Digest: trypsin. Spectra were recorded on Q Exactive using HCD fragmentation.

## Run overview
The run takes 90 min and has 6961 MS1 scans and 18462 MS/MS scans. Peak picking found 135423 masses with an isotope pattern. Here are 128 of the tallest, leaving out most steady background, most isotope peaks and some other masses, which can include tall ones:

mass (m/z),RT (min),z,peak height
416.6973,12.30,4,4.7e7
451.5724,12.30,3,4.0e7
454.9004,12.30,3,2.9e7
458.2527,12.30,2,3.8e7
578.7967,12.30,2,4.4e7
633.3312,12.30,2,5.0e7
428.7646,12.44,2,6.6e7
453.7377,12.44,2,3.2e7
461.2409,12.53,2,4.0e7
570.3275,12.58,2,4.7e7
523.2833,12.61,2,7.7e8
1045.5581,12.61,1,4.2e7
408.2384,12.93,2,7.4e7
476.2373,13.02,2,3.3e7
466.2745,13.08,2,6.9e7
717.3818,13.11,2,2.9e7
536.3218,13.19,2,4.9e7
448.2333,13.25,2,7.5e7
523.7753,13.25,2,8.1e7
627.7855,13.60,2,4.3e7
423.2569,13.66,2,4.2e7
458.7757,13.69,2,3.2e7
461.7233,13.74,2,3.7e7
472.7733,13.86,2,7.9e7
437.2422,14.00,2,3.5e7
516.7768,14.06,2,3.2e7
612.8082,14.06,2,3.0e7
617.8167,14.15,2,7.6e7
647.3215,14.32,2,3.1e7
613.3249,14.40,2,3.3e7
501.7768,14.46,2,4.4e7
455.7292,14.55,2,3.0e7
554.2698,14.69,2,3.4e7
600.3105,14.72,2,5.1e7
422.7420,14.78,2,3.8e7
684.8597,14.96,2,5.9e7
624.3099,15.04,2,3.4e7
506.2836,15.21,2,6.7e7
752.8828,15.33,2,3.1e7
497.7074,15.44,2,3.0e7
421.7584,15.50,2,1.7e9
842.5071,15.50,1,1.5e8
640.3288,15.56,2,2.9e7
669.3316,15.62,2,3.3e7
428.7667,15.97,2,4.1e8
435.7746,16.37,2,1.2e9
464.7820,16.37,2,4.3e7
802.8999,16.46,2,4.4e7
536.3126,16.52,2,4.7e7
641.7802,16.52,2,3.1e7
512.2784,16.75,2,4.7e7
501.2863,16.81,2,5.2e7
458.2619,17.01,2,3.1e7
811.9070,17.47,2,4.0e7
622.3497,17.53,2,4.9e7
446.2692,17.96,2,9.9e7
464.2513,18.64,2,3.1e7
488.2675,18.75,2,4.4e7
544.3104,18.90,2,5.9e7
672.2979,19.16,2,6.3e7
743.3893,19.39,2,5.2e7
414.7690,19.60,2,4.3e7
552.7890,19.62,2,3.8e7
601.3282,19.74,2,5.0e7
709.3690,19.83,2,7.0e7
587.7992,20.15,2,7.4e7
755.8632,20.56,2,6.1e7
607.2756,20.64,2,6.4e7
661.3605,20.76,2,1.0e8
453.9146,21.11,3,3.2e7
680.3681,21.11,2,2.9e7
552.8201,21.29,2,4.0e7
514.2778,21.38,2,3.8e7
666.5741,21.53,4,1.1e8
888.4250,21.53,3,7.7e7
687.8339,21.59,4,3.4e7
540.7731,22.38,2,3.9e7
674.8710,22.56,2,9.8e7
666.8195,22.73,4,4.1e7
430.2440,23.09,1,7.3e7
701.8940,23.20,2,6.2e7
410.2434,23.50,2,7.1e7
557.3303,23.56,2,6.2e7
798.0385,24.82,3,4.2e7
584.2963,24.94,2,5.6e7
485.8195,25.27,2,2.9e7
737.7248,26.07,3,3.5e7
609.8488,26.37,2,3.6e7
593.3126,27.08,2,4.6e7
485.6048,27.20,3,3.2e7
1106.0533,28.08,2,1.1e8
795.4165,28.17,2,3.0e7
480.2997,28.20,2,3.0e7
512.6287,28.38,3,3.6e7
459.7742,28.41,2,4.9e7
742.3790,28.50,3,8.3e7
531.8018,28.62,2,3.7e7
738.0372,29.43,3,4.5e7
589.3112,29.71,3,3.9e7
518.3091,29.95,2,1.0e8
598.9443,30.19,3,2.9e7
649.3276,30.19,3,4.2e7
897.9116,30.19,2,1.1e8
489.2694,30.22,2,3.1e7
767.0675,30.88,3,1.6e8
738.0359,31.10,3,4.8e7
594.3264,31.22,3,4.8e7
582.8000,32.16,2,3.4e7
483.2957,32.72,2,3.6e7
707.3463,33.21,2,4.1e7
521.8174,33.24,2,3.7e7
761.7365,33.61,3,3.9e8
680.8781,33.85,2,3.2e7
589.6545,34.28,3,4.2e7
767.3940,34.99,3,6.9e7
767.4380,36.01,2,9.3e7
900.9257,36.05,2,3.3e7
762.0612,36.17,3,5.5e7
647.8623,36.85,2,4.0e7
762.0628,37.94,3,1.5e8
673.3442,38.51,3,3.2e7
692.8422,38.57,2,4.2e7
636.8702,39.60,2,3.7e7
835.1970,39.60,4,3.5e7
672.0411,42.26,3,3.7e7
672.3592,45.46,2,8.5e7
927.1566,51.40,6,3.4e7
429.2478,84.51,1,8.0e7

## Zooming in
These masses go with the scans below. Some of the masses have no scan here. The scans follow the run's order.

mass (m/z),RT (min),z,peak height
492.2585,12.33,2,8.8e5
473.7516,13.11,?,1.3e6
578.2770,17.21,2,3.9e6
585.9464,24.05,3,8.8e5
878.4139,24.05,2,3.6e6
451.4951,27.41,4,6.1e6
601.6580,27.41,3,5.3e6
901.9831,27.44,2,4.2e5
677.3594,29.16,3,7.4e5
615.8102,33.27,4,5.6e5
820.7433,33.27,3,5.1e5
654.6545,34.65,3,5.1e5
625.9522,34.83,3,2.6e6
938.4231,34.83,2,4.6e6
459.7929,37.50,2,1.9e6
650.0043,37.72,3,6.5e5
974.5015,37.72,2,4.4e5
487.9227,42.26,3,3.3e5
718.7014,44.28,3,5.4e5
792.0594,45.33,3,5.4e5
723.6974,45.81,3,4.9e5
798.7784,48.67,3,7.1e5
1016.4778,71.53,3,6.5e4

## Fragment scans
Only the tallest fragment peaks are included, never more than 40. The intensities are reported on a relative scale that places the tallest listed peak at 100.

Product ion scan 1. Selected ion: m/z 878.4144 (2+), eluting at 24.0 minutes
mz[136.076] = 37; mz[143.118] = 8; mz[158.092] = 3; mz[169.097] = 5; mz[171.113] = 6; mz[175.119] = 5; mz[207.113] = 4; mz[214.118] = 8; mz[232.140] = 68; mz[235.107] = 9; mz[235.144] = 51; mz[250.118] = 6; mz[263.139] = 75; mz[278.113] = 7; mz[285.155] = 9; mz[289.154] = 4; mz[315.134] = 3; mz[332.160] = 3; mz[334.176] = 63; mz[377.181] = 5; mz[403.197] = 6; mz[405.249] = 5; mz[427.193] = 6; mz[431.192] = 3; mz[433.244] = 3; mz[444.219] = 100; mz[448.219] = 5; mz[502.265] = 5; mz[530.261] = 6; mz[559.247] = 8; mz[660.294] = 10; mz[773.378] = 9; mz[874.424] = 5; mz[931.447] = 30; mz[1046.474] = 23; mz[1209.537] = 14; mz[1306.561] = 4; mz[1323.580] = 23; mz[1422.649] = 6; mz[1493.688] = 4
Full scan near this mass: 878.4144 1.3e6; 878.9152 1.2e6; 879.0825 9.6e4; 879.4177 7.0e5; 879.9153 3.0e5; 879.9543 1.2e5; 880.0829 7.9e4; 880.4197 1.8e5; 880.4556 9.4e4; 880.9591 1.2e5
Interpretation: VYAVNYDGTLTDPDGR, probability 0.99
Interpreted peaks:
* 444.219 = y4+
* 263.139 = b2+
* 232.140 = y2+
* 334.176 = b3+
* 235.144 = a2+
* 136.076 = Imm-Y
* 931.447 = y9+
* 1046.474 = y10+
* 1323.580 = y12+
* 1209.537 = y11+
* 660.294 = y6+
* 235.107 = internal YA
* 773.378 = y7+
* 285.155 = internal AVN
* 143.118 = internal AV-CO
* 559.247 = y5+
* 214.118 = internal VN
* 278.113 = internal NY
* 1422.649 = y13+
* 250.118 = internal NY-CO
* 427.193 = y4-NH3+
* 171.113 = internal AV
* 530.261 = b5-NH3+
* 448.219 = internal YAVN
* 405.249 = a4+
* 175.119 = y1+
* 377.181 = internal VNY
* 874.424 = y8+
* 1493.688 = y14+
* 207.113 = internal YA-CO
* 1306.561 = y12-NH3+
* 433.244 = b4+
* 158.092 = y1-NH3+

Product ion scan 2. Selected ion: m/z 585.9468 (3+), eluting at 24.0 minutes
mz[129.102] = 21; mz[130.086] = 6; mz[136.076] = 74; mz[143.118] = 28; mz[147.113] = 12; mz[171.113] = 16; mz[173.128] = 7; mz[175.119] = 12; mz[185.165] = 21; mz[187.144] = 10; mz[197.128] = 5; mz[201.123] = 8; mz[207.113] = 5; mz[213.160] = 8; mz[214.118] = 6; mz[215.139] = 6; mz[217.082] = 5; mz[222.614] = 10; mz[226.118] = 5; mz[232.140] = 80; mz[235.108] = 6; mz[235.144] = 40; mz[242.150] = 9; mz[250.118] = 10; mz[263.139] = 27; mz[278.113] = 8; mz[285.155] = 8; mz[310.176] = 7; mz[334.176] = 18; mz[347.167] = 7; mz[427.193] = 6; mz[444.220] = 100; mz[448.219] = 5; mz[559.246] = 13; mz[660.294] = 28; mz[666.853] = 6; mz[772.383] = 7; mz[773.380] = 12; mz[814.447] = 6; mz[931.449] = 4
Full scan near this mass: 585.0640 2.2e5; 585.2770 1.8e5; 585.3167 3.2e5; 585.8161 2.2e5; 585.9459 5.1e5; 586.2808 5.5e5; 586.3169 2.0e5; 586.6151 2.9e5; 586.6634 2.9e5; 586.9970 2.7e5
Same neutral mass as scan 1, at another charge and at about the same time. Recurring here: that scan's b3+, y1+, y2+, y4+, y5+, y6+, y7+ and y9+.
Interpretation: VYAVNYDGTLTDPDGR, probability 0.99
Interpreted peaks:
* 444.220 = y4+
* 232.140 = y2+
* 136.076 = Imm-Y
* 235.144 = a2+
* 143.118 = internal AV-CO
* 660.294 = y6+
* 263.139 = b2+
* 334.176 = b3+
* 171.113 = internal AV
* 559.246 = y5+
* 773.380 = y7+
* 175.119 = y1+
* 222.614 = y4++
* 187.144 = internal TL-CO
* 250.118 = internal NY-CO
* 285.155 = internal AVN
* 278.113 = internal NY
* 347.167 = y3+
* 235.108 = internal YA
* 214.118 = internal VN
* 427.193 = y4-NH3+
* 215.139 = internal TL
* 217.082 = internal TD
* 448.219 = internal YAVN
* 207.113 = internal YA-CO
* 197.128 = internal TL-H2O
* 931.449 = y9+

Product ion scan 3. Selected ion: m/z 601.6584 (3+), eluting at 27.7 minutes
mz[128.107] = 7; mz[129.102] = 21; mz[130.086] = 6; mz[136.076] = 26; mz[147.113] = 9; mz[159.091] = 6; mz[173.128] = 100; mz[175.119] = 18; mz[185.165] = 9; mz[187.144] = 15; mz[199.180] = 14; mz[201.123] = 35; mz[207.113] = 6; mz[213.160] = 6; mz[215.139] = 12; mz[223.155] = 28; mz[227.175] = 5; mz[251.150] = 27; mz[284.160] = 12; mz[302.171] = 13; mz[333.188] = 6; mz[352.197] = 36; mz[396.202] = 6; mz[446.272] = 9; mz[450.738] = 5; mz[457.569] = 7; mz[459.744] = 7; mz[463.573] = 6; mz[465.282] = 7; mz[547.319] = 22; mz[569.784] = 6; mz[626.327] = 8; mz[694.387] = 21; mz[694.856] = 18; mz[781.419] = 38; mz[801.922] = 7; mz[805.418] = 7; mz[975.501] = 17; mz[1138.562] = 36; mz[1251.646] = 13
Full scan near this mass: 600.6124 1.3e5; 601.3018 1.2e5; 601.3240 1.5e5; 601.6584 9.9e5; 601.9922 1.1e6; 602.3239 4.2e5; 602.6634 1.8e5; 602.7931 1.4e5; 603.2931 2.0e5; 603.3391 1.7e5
Interpretation: TVTLHIYGHSFTLSAR, probability 0.99
Interpreted peaks:
* 173.128 = a2+
* 781.419 = y7+
* 1138.562 = y10+
* 352.197 = internal TLH
* 201.123 = b2+
* 223.155 = internal LH-CO
* 251.150 = internal LH
* 136.076 = Imm-Y
* 547.319 = y5+
* 694.387 = y6+
* 175.119 = y1+
* 694.856 = y12++
* 975.501 = y9+
* 187.144 = internal TL-CO
* 1251.646 = y11+
* 302.171 = b3+
* 284.160 = b3-H2O+
* 215.139 = internal TL
* 446.272 = y4+
* 626.327 = y11++
* 801.922 = y14++
* 459.744 = y8++
* 465.282 = internal TLHI
* 333.188 = y3+
* 569.784 = y10++
* 450.738 = y8-H2O++

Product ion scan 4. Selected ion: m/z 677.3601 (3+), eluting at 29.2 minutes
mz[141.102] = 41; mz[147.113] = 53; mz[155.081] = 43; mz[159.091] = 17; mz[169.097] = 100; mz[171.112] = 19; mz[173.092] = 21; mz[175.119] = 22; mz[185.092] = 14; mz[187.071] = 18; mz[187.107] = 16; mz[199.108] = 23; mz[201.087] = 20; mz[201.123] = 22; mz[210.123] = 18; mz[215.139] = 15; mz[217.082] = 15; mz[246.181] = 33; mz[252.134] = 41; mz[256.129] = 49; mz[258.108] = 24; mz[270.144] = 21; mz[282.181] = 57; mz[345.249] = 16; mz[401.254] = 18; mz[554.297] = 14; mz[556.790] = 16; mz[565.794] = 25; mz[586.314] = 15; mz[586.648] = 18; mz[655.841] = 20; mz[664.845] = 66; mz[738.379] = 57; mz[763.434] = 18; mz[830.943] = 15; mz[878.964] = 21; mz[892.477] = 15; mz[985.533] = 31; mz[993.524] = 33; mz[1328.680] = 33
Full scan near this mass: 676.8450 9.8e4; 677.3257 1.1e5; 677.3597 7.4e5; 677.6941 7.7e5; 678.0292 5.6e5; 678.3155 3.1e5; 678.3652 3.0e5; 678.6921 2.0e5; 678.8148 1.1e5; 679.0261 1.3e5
Interpretation: ATTPAIFPTHTEAFAEVVK, probability 0.99
Interpreted peaks:
* 169.097 = internal PA
* 664.845 = y12++
* 282.181 = internal PAI
* 738.379 = y13++
* 147.113 = y1+
* 256.129 = b3-H2O+
* 155.081 = b2-H2O+
* 141.102 = internal PA-CO
* 252.134 = internal TPA-H2O
* 1328.680 = y12+
* 246.181 = y2+
* 993.524 = y9+
* 565.794 = y10++
* 199.108 = internal TP
* 878.964 = y16++
* 270.144 = internal TPA
* 173.092 = b2+
* 201.087 = internal EA
* 655.841 = y12-H2O++
* 171.112 = internal TP-CO
* 586.648 = y16+++ 13C
* 763.434 = y7+
* 556.790 = y10-H2O++
* 345.249 = y3+
* 586.314 = y16+++
* 892.477 = y8+

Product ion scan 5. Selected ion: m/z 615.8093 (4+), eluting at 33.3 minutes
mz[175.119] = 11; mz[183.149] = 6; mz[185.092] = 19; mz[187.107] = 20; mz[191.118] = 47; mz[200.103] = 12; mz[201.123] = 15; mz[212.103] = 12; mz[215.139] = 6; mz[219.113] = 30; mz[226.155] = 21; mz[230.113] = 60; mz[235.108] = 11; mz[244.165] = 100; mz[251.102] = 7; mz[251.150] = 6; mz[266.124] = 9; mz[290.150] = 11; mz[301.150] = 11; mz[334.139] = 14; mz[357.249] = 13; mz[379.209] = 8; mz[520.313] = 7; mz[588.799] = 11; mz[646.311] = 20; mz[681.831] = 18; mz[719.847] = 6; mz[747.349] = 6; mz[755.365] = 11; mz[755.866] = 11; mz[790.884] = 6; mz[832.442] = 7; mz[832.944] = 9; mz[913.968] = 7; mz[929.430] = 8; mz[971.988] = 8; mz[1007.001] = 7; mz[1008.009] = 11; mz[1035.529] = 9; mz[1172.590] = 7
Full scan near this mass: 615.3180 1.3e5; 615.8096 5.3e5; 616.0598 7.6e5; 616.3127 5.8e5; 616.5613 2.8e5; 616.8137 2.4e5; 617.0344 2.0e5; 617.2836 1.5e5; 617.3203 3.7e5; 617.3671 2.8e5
Interpretation: TGAAFADYGAHIIHGAANAMYLPK, probability 0.90
Interpreted peaks:
* 244.165 = y2+
* 230.113 = b3+
* 226.155 = y2-H2O+
* 334.139 = internal FAD
* 357.249 = y3+
* 200.103 = internal GAA
* 212.103 = b3-H2O+
* 301.150 = b4+
* 290.150 = internal AAF
* 832.944 = y16++ 13C
* 1035.529 = y10+
* 266.124 = internal GAH
* 379.209 = internal GAHI
* 913.968 = y17++
* 832.442 = y16++
* 520.313 = y4+
* 1172.590 = y11+
* 1007.001 = y19++

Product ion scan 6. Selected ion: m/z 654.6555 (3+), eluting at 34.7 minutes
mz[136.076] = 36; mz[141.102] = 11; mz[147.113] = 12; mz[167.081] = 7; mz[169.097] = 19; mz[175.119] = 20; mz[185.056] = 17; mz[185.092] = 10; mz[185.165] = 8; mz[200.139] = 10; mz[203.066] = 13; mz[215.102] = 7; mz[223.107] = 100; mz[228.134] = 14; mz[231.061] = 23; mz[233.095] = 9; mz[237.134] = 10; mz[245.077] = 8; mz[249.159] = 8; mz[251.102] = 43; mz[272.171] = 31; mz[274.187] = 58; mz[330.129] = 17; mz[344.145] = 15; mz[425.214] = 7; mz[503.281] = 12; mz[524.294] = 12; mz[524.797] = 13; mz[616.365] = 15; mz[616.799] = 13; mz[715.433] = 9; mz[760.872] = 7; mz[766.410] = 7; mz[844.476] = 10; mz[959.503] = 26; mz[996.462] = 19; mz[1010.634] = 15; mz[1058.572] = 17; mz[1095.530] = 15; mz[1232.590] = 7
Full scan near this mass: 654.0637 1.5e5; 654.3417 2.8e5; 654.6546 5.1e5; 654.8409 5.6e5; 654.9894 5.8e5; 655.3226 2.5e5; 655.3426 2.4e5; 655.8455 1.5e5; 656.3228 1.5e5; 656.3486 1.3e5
Interpretation: DDVLTSVHVDEYSLDVR, probability 0.90
Interpreted peaks:
* 274.187 = y2+
* 136.076 = Imm-Y
* 231.061 = b2+
* 175.119 = y1+
* 996.462 = y8+
* 330.129 = b3+
* 344.145 = internal VDE
* 1095.530 = y9+
* 203.066 = a2+
* 616.799 = y10++
* 1232.590 = y10+
* 425.214 = internal TSVH

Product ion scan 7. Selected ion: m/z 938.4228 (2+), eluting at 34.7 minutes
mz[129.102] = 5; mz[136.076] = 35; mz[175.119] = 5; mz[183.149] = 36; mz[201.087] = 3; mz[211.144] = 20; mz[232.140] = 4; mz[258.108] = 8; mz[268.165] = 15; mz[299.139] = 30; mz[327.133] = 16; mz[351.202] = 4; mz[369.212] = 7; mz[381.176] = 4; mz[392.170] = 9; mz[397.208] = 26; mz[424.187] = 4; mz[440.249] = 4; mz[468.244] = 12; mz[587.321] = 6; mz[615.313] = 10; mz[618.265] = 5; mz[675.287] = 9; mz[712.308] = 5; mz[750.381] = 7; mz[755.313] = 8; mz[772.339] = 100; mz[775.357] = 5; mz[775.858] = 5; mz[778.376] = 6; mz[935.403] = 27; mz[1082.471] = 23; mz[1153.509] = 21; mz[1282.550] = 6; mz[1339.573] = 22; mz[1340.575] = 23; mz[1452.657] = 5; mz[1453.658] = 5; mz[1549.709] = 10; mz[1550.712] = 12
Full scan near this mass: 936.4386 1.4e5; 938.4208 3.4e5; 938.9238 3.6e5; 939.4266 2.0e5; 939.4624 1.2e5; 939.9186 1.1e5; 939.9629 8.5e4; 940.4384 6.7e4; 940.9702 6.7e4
Interpretation: YYPLGEAFYPGPEC(+57.02)GR, probability 0.99
Interpreted peaks:
* 772.339 = y7+
* 183.149 = internal PL-CO
* 136.076 = Imm-Y
* 299.139 = a2+
* 935.403 = y8+
* 397.208 = internal PLGE
* 1082.471 = y9+
* 1340.575 = y12+ 13C
* 1339.573 = y12+
* 1153.509 = y10+
* 211.144 = internal PL
* 327.133 = b2+
* 268.165 = internal PLG
* 468.244 = internal PLGEA
* 1550.712 = y14+ 13C
* 615.313 = internal PLGEAF
* 1549.709 = y14+
* 675.287 = y6+
* 392.170 = y3+
* 755.313 = y7-NH3+
* 258.108 = internal GEA
* 1282.550 = y11+
* 618.265 = y5+
* 775.858 = y14++ 13C
* 1453.658 = y13+ 13C
* 175.119 = y1+
* 1452.657 = y13+
* 775.357 = y14++
* 381.176 = internal PGPE
* 232.140 = y2+
* 424.187 = b3+
* 201.087 = internal EA

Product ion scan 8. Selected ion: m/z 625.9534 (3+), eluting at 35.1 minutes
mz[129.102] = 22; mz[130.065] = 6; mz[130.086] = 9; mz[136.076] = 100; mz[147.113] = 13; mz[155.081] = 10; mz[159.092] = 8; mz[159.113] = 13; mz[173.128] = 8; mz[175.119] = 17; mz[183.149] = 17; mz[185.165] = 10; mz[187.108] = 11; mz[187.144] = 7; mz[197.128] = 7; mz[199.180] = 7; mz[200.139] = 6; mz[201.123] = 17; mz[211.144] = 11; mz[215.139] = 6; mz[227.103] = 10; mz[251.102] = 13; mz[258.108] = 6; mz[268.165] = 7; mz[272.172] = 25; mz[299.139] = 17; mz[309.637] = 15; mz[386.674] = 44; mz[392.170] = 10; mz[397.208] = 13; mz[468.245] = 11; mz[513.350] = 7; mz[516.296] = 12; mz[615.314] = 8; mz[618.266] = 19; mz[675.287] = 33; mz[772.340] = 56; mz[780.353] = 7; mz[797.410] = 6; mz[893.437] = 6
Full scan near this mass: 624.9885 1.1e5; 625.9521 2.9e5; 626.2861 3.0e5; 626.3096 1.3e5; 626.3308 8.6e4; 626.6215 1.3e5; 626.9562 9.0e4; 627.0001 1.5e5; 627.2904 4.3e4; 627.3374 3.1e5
Same neutral mass as scan 7, at another charge and at about the same time. The peaks in common include scan 7's y1+, y3+, y5+, y6+ and y7+.
Interpretation: YYPLGEAFYPGPEC(+57.02)GR, probability 0.90
Interpreted peaks:
* 136.076 = Imm-Y
* 772.340 = y7+
* 386.674 = y7++
* 675.287 = y6+
* 618.266 = y5+
* 175.119 = y1+
* 183.149 = internal PL-CO
* 299.139 = a2+
* 309.637 = y5++
* 397.208 = internal PLGE
* 211.144 = internal PL
* 468.245 = internal PLGEA
* 155.081 = internal PG
* 392.170 = y3+
* 227.103 = internal PE
* 615.314 = internal PLGEAF
* 268.165 = internal PLG
* 258.108 = internal GEA

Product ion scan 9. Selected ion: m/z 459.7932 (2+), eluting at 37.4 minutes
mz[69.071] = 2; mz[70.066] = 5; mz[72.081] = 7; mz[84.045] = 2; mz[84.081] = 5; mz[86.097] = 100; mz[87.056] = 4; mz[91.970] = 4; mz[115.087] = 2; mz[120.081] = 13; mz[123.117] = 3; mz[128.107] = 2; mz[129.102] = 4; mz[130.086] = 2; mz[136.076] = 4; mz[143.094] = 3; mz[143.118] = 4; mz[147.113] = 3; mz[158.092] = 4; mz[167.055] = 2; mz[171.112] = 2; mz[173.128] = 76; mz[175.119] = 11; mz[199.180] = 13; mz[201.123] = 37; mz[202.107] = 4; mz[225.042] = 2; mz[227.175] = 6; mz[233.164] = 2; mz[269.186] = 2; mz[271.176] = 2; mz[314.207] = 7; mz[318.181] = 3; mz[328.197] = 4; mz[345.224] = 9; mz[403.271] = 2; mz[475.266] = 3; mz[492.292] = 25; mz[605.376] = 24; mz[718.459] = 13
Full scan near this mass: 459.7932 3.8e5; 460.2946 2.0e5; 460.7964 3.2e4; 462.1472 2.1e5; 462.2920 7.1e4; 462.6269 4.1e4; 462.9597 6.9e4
Interpretation: SLILFGIR, probability 0.98
Interpreted peaks:
* 86.097 = Imm-L/I
* 173.128 = a2+
* 201.123 = b2+
* 492.292 = y4+
* 605.376 = y5+
* 718.459 = y6+
* 199.180 = internal LI-CO
* 120.081 = Imm-F
* 175.119 = y1+
* 345.224 = y3+
* 314.207 = b3+
* 227.175 = internal LI
* 143.118 = internal GI-CO
* 158.092 = y1-NH3+
* 328.197 = y3-NH3+
* 475.266 = y4-NH3+
* 318.181 = internal LFG
* 171.112 = internal GI
* 271.176 = y2-NH3+

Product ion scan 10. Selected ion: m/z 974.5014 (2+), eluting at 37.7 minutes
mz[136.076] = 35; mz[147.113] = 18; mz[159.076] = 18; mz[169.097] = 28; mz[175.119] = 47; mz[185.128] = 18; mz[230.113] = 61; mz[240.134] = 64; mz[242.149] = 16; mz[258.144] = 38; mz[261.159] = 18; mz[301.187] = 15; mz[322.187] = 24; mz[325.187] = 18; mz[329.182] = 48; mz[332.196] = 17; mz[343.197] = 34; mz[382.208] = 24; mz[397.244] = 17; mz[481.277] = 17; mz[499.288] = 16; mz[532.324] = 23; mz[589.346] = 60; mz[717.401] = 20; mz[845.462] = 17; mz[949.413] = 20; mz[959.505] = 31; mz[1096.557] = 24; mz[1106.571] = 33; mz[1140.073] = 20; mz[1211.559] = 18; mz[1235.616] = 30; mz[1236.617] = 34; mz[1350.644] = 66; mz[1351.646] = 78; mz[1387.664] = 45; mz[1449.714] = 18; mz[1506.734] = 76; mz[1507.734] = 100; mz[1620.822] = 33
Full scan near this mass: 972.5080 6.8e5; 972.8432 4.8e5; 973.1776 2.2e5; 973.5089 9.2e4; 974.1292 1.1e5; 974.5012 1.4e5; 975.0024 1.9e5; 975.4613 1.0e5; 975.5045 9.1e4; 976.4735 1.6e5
Interpretation: VSAALGVDEFNQQGPLFR, probability 0.99
Interpreted peaks:
* 1507.734 = y13+ 13C
* 1351.646 = y11+ 13C
* 1506.734 = y13+
* 1350.644 = y11+
* 240.134 = b3-H2O+
* 230.113 = internal SAA
* 589.346 = y5+
* 329.182 = b4+
* 175.119 = y1+
* 258.144 = b3+
* 343.197 = internal SAAL
* 1236.617 = y10+ 13C
* 1106.571 = y9+
* 959.505 = y8+
* 1235.616 = y10+
* 169.097 = b2-H2O+
* 322.187 = y2+
* 532.324 = y4+
* 717.401 = y6+
* 1449.714 = y12+
* 261.159 = internal LF
* 159.076 = internal SA
* 185.128 = internal AL
* 481.277 = b6-H2O+
* 845.462 = y7+
* 499.288 = b6+
* 242.149 = internal ALG
* 301.187 = a4+

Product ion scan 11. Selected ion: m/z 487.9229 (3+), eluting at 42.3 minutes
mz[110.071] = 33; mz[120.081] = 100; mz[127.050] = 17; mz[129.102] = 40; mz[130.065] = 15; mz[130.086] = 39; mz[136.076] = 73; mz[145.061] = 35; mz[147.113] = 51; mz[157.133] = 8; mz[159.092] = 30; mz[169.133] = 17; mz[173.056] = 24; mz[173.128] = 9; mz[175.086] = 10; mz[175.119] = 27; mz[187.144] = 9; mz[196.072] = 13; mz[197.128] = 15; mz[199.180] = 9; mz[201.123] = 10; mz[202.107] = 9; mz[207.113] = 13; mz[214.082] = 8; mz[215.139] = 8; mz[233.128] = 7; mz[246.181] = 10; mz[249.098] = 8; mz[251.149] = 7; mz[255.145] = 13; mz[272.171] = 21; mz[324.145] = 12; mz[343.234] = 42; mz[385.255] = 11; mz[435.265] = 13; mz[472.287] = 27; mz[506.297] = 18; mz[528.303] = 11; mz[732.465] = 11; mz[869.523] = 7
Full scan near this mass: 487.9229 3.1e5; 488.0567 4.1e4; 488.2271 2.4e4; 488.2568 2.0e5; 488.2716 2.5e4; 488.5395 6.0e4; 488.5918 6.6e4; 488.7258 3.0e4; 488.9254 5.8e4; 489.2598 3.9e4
Interpretation: DGSFWHLLYPVK, probability 0.99
Interpreted peaks:
* 120.081 = Imm-F
* 136.076 = Imm-Y
* 147.113 = y1+
* 343.234 = y3+
* 129.102 = y1-H2O+
* 130.086 = y1-NH3+
* 145.061 = a2+
* 110.071 = Imm-H
* 159.092 = Imm-W
* 173.056 = b2+
* 506.297 = y4+
* 169.133 = internal PV-CO
* 197.128 = internal PV
* 435.265 = y7++
* 324.145 = internal WH
* 732.465 = y6+
* 528.303 = y8++
* 246.181 = y2+
* 251.149 = internal HL
* 869.523 = y7+

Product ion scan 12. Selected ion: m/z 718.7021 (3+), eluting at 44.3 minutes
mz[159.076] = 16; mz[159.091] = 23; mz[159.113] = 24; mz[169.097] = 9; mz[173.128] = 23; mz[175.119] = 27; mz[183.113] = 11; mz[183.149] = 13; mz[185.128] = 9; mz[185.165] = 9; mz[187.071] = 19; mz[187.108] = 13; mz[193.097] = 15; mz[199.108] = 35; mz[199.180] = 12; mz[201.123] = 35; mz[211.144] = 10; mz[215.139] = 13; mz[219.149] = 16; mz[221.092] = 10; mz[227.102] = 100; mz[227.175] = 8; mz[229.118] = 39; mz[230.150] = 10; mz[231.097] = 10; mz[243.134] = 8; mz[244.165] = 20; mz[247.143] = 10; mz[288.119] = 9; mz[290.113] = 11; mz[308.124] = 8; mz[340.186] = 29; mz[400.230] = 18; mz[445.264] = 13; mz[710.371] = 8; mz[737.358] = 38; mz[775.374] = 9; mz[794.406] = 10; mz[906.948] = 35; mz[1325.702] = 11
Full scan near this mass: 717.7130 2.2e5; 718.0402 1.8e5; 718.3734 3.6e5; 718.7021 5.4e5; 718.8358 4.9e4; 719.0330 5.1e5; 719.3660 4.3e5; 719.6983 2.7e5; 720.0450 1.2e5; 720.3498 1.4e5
Interpretation: LDIPEIPELMIDNTDRNR, probability 0.90
Interpreted peaks:
* 229.118 = b2+
* 737.358 = y12++
* 906.948 = y15++
* 201.123 = a2+
* 340.186 = internal IPE
* 175.119 = y1+
* 445.264 = y3+
* 775.374 = y6+

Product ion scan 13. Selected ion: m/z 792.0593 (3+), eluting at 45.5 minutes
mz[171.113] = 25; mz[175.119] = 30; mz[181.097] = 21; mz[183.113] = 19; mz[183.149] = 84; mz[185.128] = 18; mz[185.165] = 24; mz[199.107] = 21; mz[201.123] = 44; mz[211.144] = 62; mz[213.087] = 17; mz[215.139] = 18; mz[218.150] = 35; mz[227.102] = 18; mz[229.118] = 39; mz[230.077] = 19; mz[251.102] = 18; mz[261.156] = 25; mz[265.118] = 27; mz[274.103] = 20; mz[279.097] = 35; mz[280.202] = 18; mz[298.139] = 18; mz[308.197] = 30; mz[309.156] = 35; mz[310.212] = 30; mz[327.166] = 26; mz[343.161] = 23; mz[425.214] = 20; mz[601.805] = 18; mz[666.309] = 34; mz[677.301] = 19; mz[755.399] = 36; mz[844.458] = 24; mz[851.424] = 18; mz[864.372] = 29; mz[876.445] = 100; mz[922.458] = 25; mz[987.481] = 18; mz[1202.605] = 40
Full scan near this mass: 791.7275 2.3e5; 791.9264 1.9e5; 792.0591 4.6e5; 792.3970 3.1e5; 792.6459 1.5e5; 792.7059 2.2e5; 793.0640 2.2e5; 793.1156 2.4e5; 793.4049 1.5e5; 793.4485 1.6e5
Interpretation: LDSADASGFPPIPTQPIGFEDAK selected as M+1, probability 0.90
Interpreted peaks:
* 876.445 = y8+
* 201.123 = a2+
* 1202.605 = y11+
* 229.118 = b2+
* 755.399 = y14++
* 309.156 = internal PTQ-H2O
* 218.150 = y2+
* 666.309 = y6+
* 308.197 = internal PPI
* 864.372 = b9+
* 327.166 = internal PTQ
* 274.103 = internal DSA
* 298.139 = b3-H2O+
* 987.481 = y9-NH3+
* 601.805 = y11++

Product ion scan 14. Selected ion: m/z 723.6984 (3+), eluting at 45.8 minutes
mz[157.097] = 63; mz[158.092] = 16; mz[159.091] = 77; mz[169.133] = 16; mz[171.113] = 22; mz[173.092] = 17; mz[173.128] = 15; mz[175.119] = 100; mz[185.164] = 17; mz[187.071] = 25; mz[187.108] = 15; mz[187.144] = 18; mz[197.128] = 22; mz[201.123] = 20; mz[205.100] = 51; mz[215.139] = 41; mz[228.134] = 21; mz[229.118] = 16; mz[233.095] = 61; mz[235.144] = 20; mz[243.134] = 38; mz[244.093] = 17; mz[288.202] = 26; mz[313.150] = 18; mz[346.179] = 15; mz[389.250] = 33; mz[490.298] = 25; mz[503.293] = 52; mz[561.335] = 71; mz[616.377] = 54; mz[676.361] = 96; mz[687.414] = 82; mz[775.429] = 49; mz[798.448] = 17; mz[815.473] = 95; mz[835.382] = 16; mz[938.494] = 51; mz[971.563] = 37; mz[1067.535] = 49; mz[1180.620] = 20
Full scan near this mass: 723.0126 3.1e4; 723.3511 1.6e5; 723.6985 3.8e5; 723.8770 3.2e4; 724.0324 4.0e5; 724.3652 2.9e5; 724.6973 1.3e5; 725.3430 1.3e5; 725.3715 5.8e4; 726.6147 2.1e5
Interpretation: TMITAEGEGVIEYVDATTIR, probability 0.99
Interpreted peaks:
* 175.119 = y1+
* 676.361 = y6+
* 561.335 = y5+
* 157.097 = internal GV
* 233.095 = b2+
* 938.494 = y8+
* 205.100 = a2+
* 775.429 = y7+
* 1067.535 = y9+
* 215.139 = internal IT
* 243.134 = internal IE
* 389.250 = y3+
* 288.202 = y2+
* 187.071 = internal EG
* 490.298 = y4+
* 197.128 = internal IT-H2O
* 1180.620 = y10+
* 187.144 = internal IT-CO
* 173.092 = internal TA
* 244.093 = internal GEG
* 158.092 = y1-NH3+
* 346.179 = b3+

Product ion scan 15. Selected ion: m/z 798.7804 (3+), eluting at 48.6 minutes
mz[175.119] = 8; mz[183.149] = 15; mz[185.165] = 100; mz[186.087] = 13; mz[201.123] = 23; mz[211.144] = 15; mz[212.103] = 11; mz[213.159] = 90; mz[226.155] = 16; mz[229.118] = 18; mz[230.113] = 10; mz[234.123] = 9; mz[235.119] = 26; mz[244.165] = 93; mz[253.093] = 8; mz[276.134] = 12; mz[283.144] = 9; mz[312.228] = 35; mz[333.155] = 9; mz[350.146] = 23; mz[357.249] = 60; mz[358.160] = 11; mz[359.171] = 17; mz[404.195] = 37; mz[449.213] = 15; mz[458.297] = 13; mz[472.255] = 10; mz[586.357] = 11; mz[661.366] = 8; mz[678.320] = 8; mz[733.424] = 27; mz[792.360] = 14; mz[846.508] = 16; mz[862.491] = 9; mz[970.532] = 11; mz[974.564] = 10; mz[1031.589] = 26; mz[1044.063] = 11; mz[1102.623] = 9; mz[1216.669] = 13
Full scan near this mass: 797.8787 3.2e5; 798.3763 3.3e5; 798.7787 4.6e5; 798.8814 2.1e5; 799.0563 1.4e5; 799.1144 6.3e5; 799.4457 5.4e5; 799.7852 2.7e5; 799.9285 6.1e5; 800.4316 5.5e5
Interpretation: LVVLPHDVTQNFGQLFQTLPK, probability 0.99
Interpreted peaks:
* 185.165 = a2+
* 244.165 = y2+
* 213.159 = b2+
* 357.249 = y3+
* 312.228 = b3+
* 733.424 = y6+
* 1031.589 = y9+
* 235.119 = internal PH
* 201.123 = internal VT
* 350.146 = internal PHD
* 846.508 = y7+
* 226.155 = y2-H2O+
* 449.213 = internal PHDV
* 183.149 = internal LP-CO
* 211.144 = internal LP
* 1216.669 = b11+
* 186.087 = internal GQ
* 458.297 = y4+
* 276.134 = internal FQ
* 212.103 = internal TQ-H2O
* 586.357 = y5+
* 974.564 = b9+
* 230.113 = internal TQ
* 333.155 = internal FGQ
* 1102.623 = b10+
* 253.093 = internal HD
* 678.320 = internal PHDVTQ

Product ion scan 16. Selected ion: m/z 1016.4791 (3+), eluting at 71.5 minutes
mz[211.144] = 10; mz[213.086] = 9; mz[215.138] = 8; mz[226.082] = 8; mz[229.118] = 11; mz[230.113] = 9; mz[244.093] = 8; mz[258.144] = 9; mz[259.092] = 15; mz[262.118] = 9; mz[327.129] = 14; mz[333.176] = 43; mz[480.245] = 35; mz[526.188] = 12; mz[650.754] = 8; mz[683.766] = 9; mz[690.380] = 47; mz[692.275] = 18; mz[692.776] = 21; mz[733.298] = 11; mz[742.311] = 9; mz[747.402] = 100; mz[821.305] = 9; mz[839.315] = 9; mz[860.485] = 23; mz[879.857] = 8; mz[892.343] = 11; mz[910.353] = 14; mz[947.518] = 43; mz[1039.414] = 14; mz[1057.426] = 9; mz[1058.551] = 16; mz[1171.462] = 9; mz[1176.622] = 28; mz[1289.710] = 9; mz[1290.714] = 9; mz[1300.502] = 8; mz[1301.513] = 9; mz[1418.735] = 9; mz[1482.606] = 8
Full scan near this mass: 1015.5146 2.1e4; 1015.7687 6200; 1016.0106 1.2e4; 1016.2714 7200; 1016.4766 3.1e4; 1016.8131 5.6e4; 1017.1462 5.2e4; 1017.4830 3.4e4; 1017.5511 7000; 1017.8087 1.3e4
Interpretation: EN(+0.98)GHSPSEAFNETVEELTQSLGPLFGEK, probability 0.50
Interpreted peaks:
* 747.402 = y7+
* 690.380 = y6+
* 947.518 = y9+
* 333.176 = y3+
* 480.245 = y4+
* 1176.622 = y11+
* 860.485 = y8+
* 1058.551 = y10-NH3+
* 259.092 = internal EE
* 1039.414 = b10-H2O+
* 910.353 = b9+
* 526.188 = b5+
* 892.343 = b9-H2O+
* 229.118 = internal VE
* 211.144 = internal PL
* 1171.462 = b11+
* 1057.426 = b10+
* 839.315 = b8+
* 1301.513 = b12+ 13C
* 1290.714 = y12+ 13C
* 230.113 = internal TQ
* 258.144 = y2-H2O+
* 262.118 = internal FN
* 1289.710 = y12+
* 821.305 = b8-H2O+
* 244.093 = internal NE
* 215.138 = internal LT
* 650.754 = b12++
* 1482.606 = b14-H2O+
* 226.082 = internal NE-H2O
* 879.857 = b16++
* 1300.502 = b12+

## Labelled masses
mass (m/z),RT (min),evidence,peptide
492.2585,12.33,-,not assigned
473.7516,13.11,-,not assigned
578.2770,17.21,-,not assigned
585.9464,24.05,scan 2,VYAVNYDGTLTDPDGR
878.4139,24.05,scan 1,VYAVNYDGTLTDPDGR
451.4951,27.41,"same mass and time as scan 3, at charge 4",TVTLHIYGHSFTLSAR
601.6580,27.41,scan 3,TVTLHIYGHSFTLSAR
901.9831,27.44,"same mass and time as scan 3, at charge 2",TVTLHIYGHSFTLSAR
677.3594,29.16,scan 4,ATTPAIFPTHTEAFAEVVK
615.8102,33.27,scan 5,TGAAFADYGAHIIHGAANAMYLPK
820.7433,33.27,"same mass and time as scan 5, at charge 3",TGAAFADYGAHIIHGAANAMYLPK
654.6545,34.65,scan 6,DDVLTSVHVDEYSLDVR
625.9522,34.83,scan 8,YYPLGEAFYPGPEC(+57.02)GR
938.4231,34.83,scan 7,YYPLGEAFYPGPEC(+57.02)GR
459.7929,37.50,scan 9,SLILFGIR
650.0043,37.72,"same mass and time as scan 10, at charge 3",VSAALGVDEFNQQGPLFR
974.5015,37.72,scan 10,VSAALGVDEFNQQGPLFR
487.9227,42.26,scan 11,DGSFWHLLYPVK
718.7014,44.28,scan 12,LDIPEIPELMIDNTDRNR
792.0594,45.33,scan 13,LDSADASGFPPIPTQPIGFEDAK selected as M+1
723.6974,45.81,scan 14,TMITAEGEGVIEYVDATTIR
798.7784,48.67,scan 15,LVVLPHDVTQNFGQLFQTLPK
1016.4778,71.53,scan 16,EN(+0.98)GHSPSEAFNETVEELTQSLGPLFGEK (uncertain)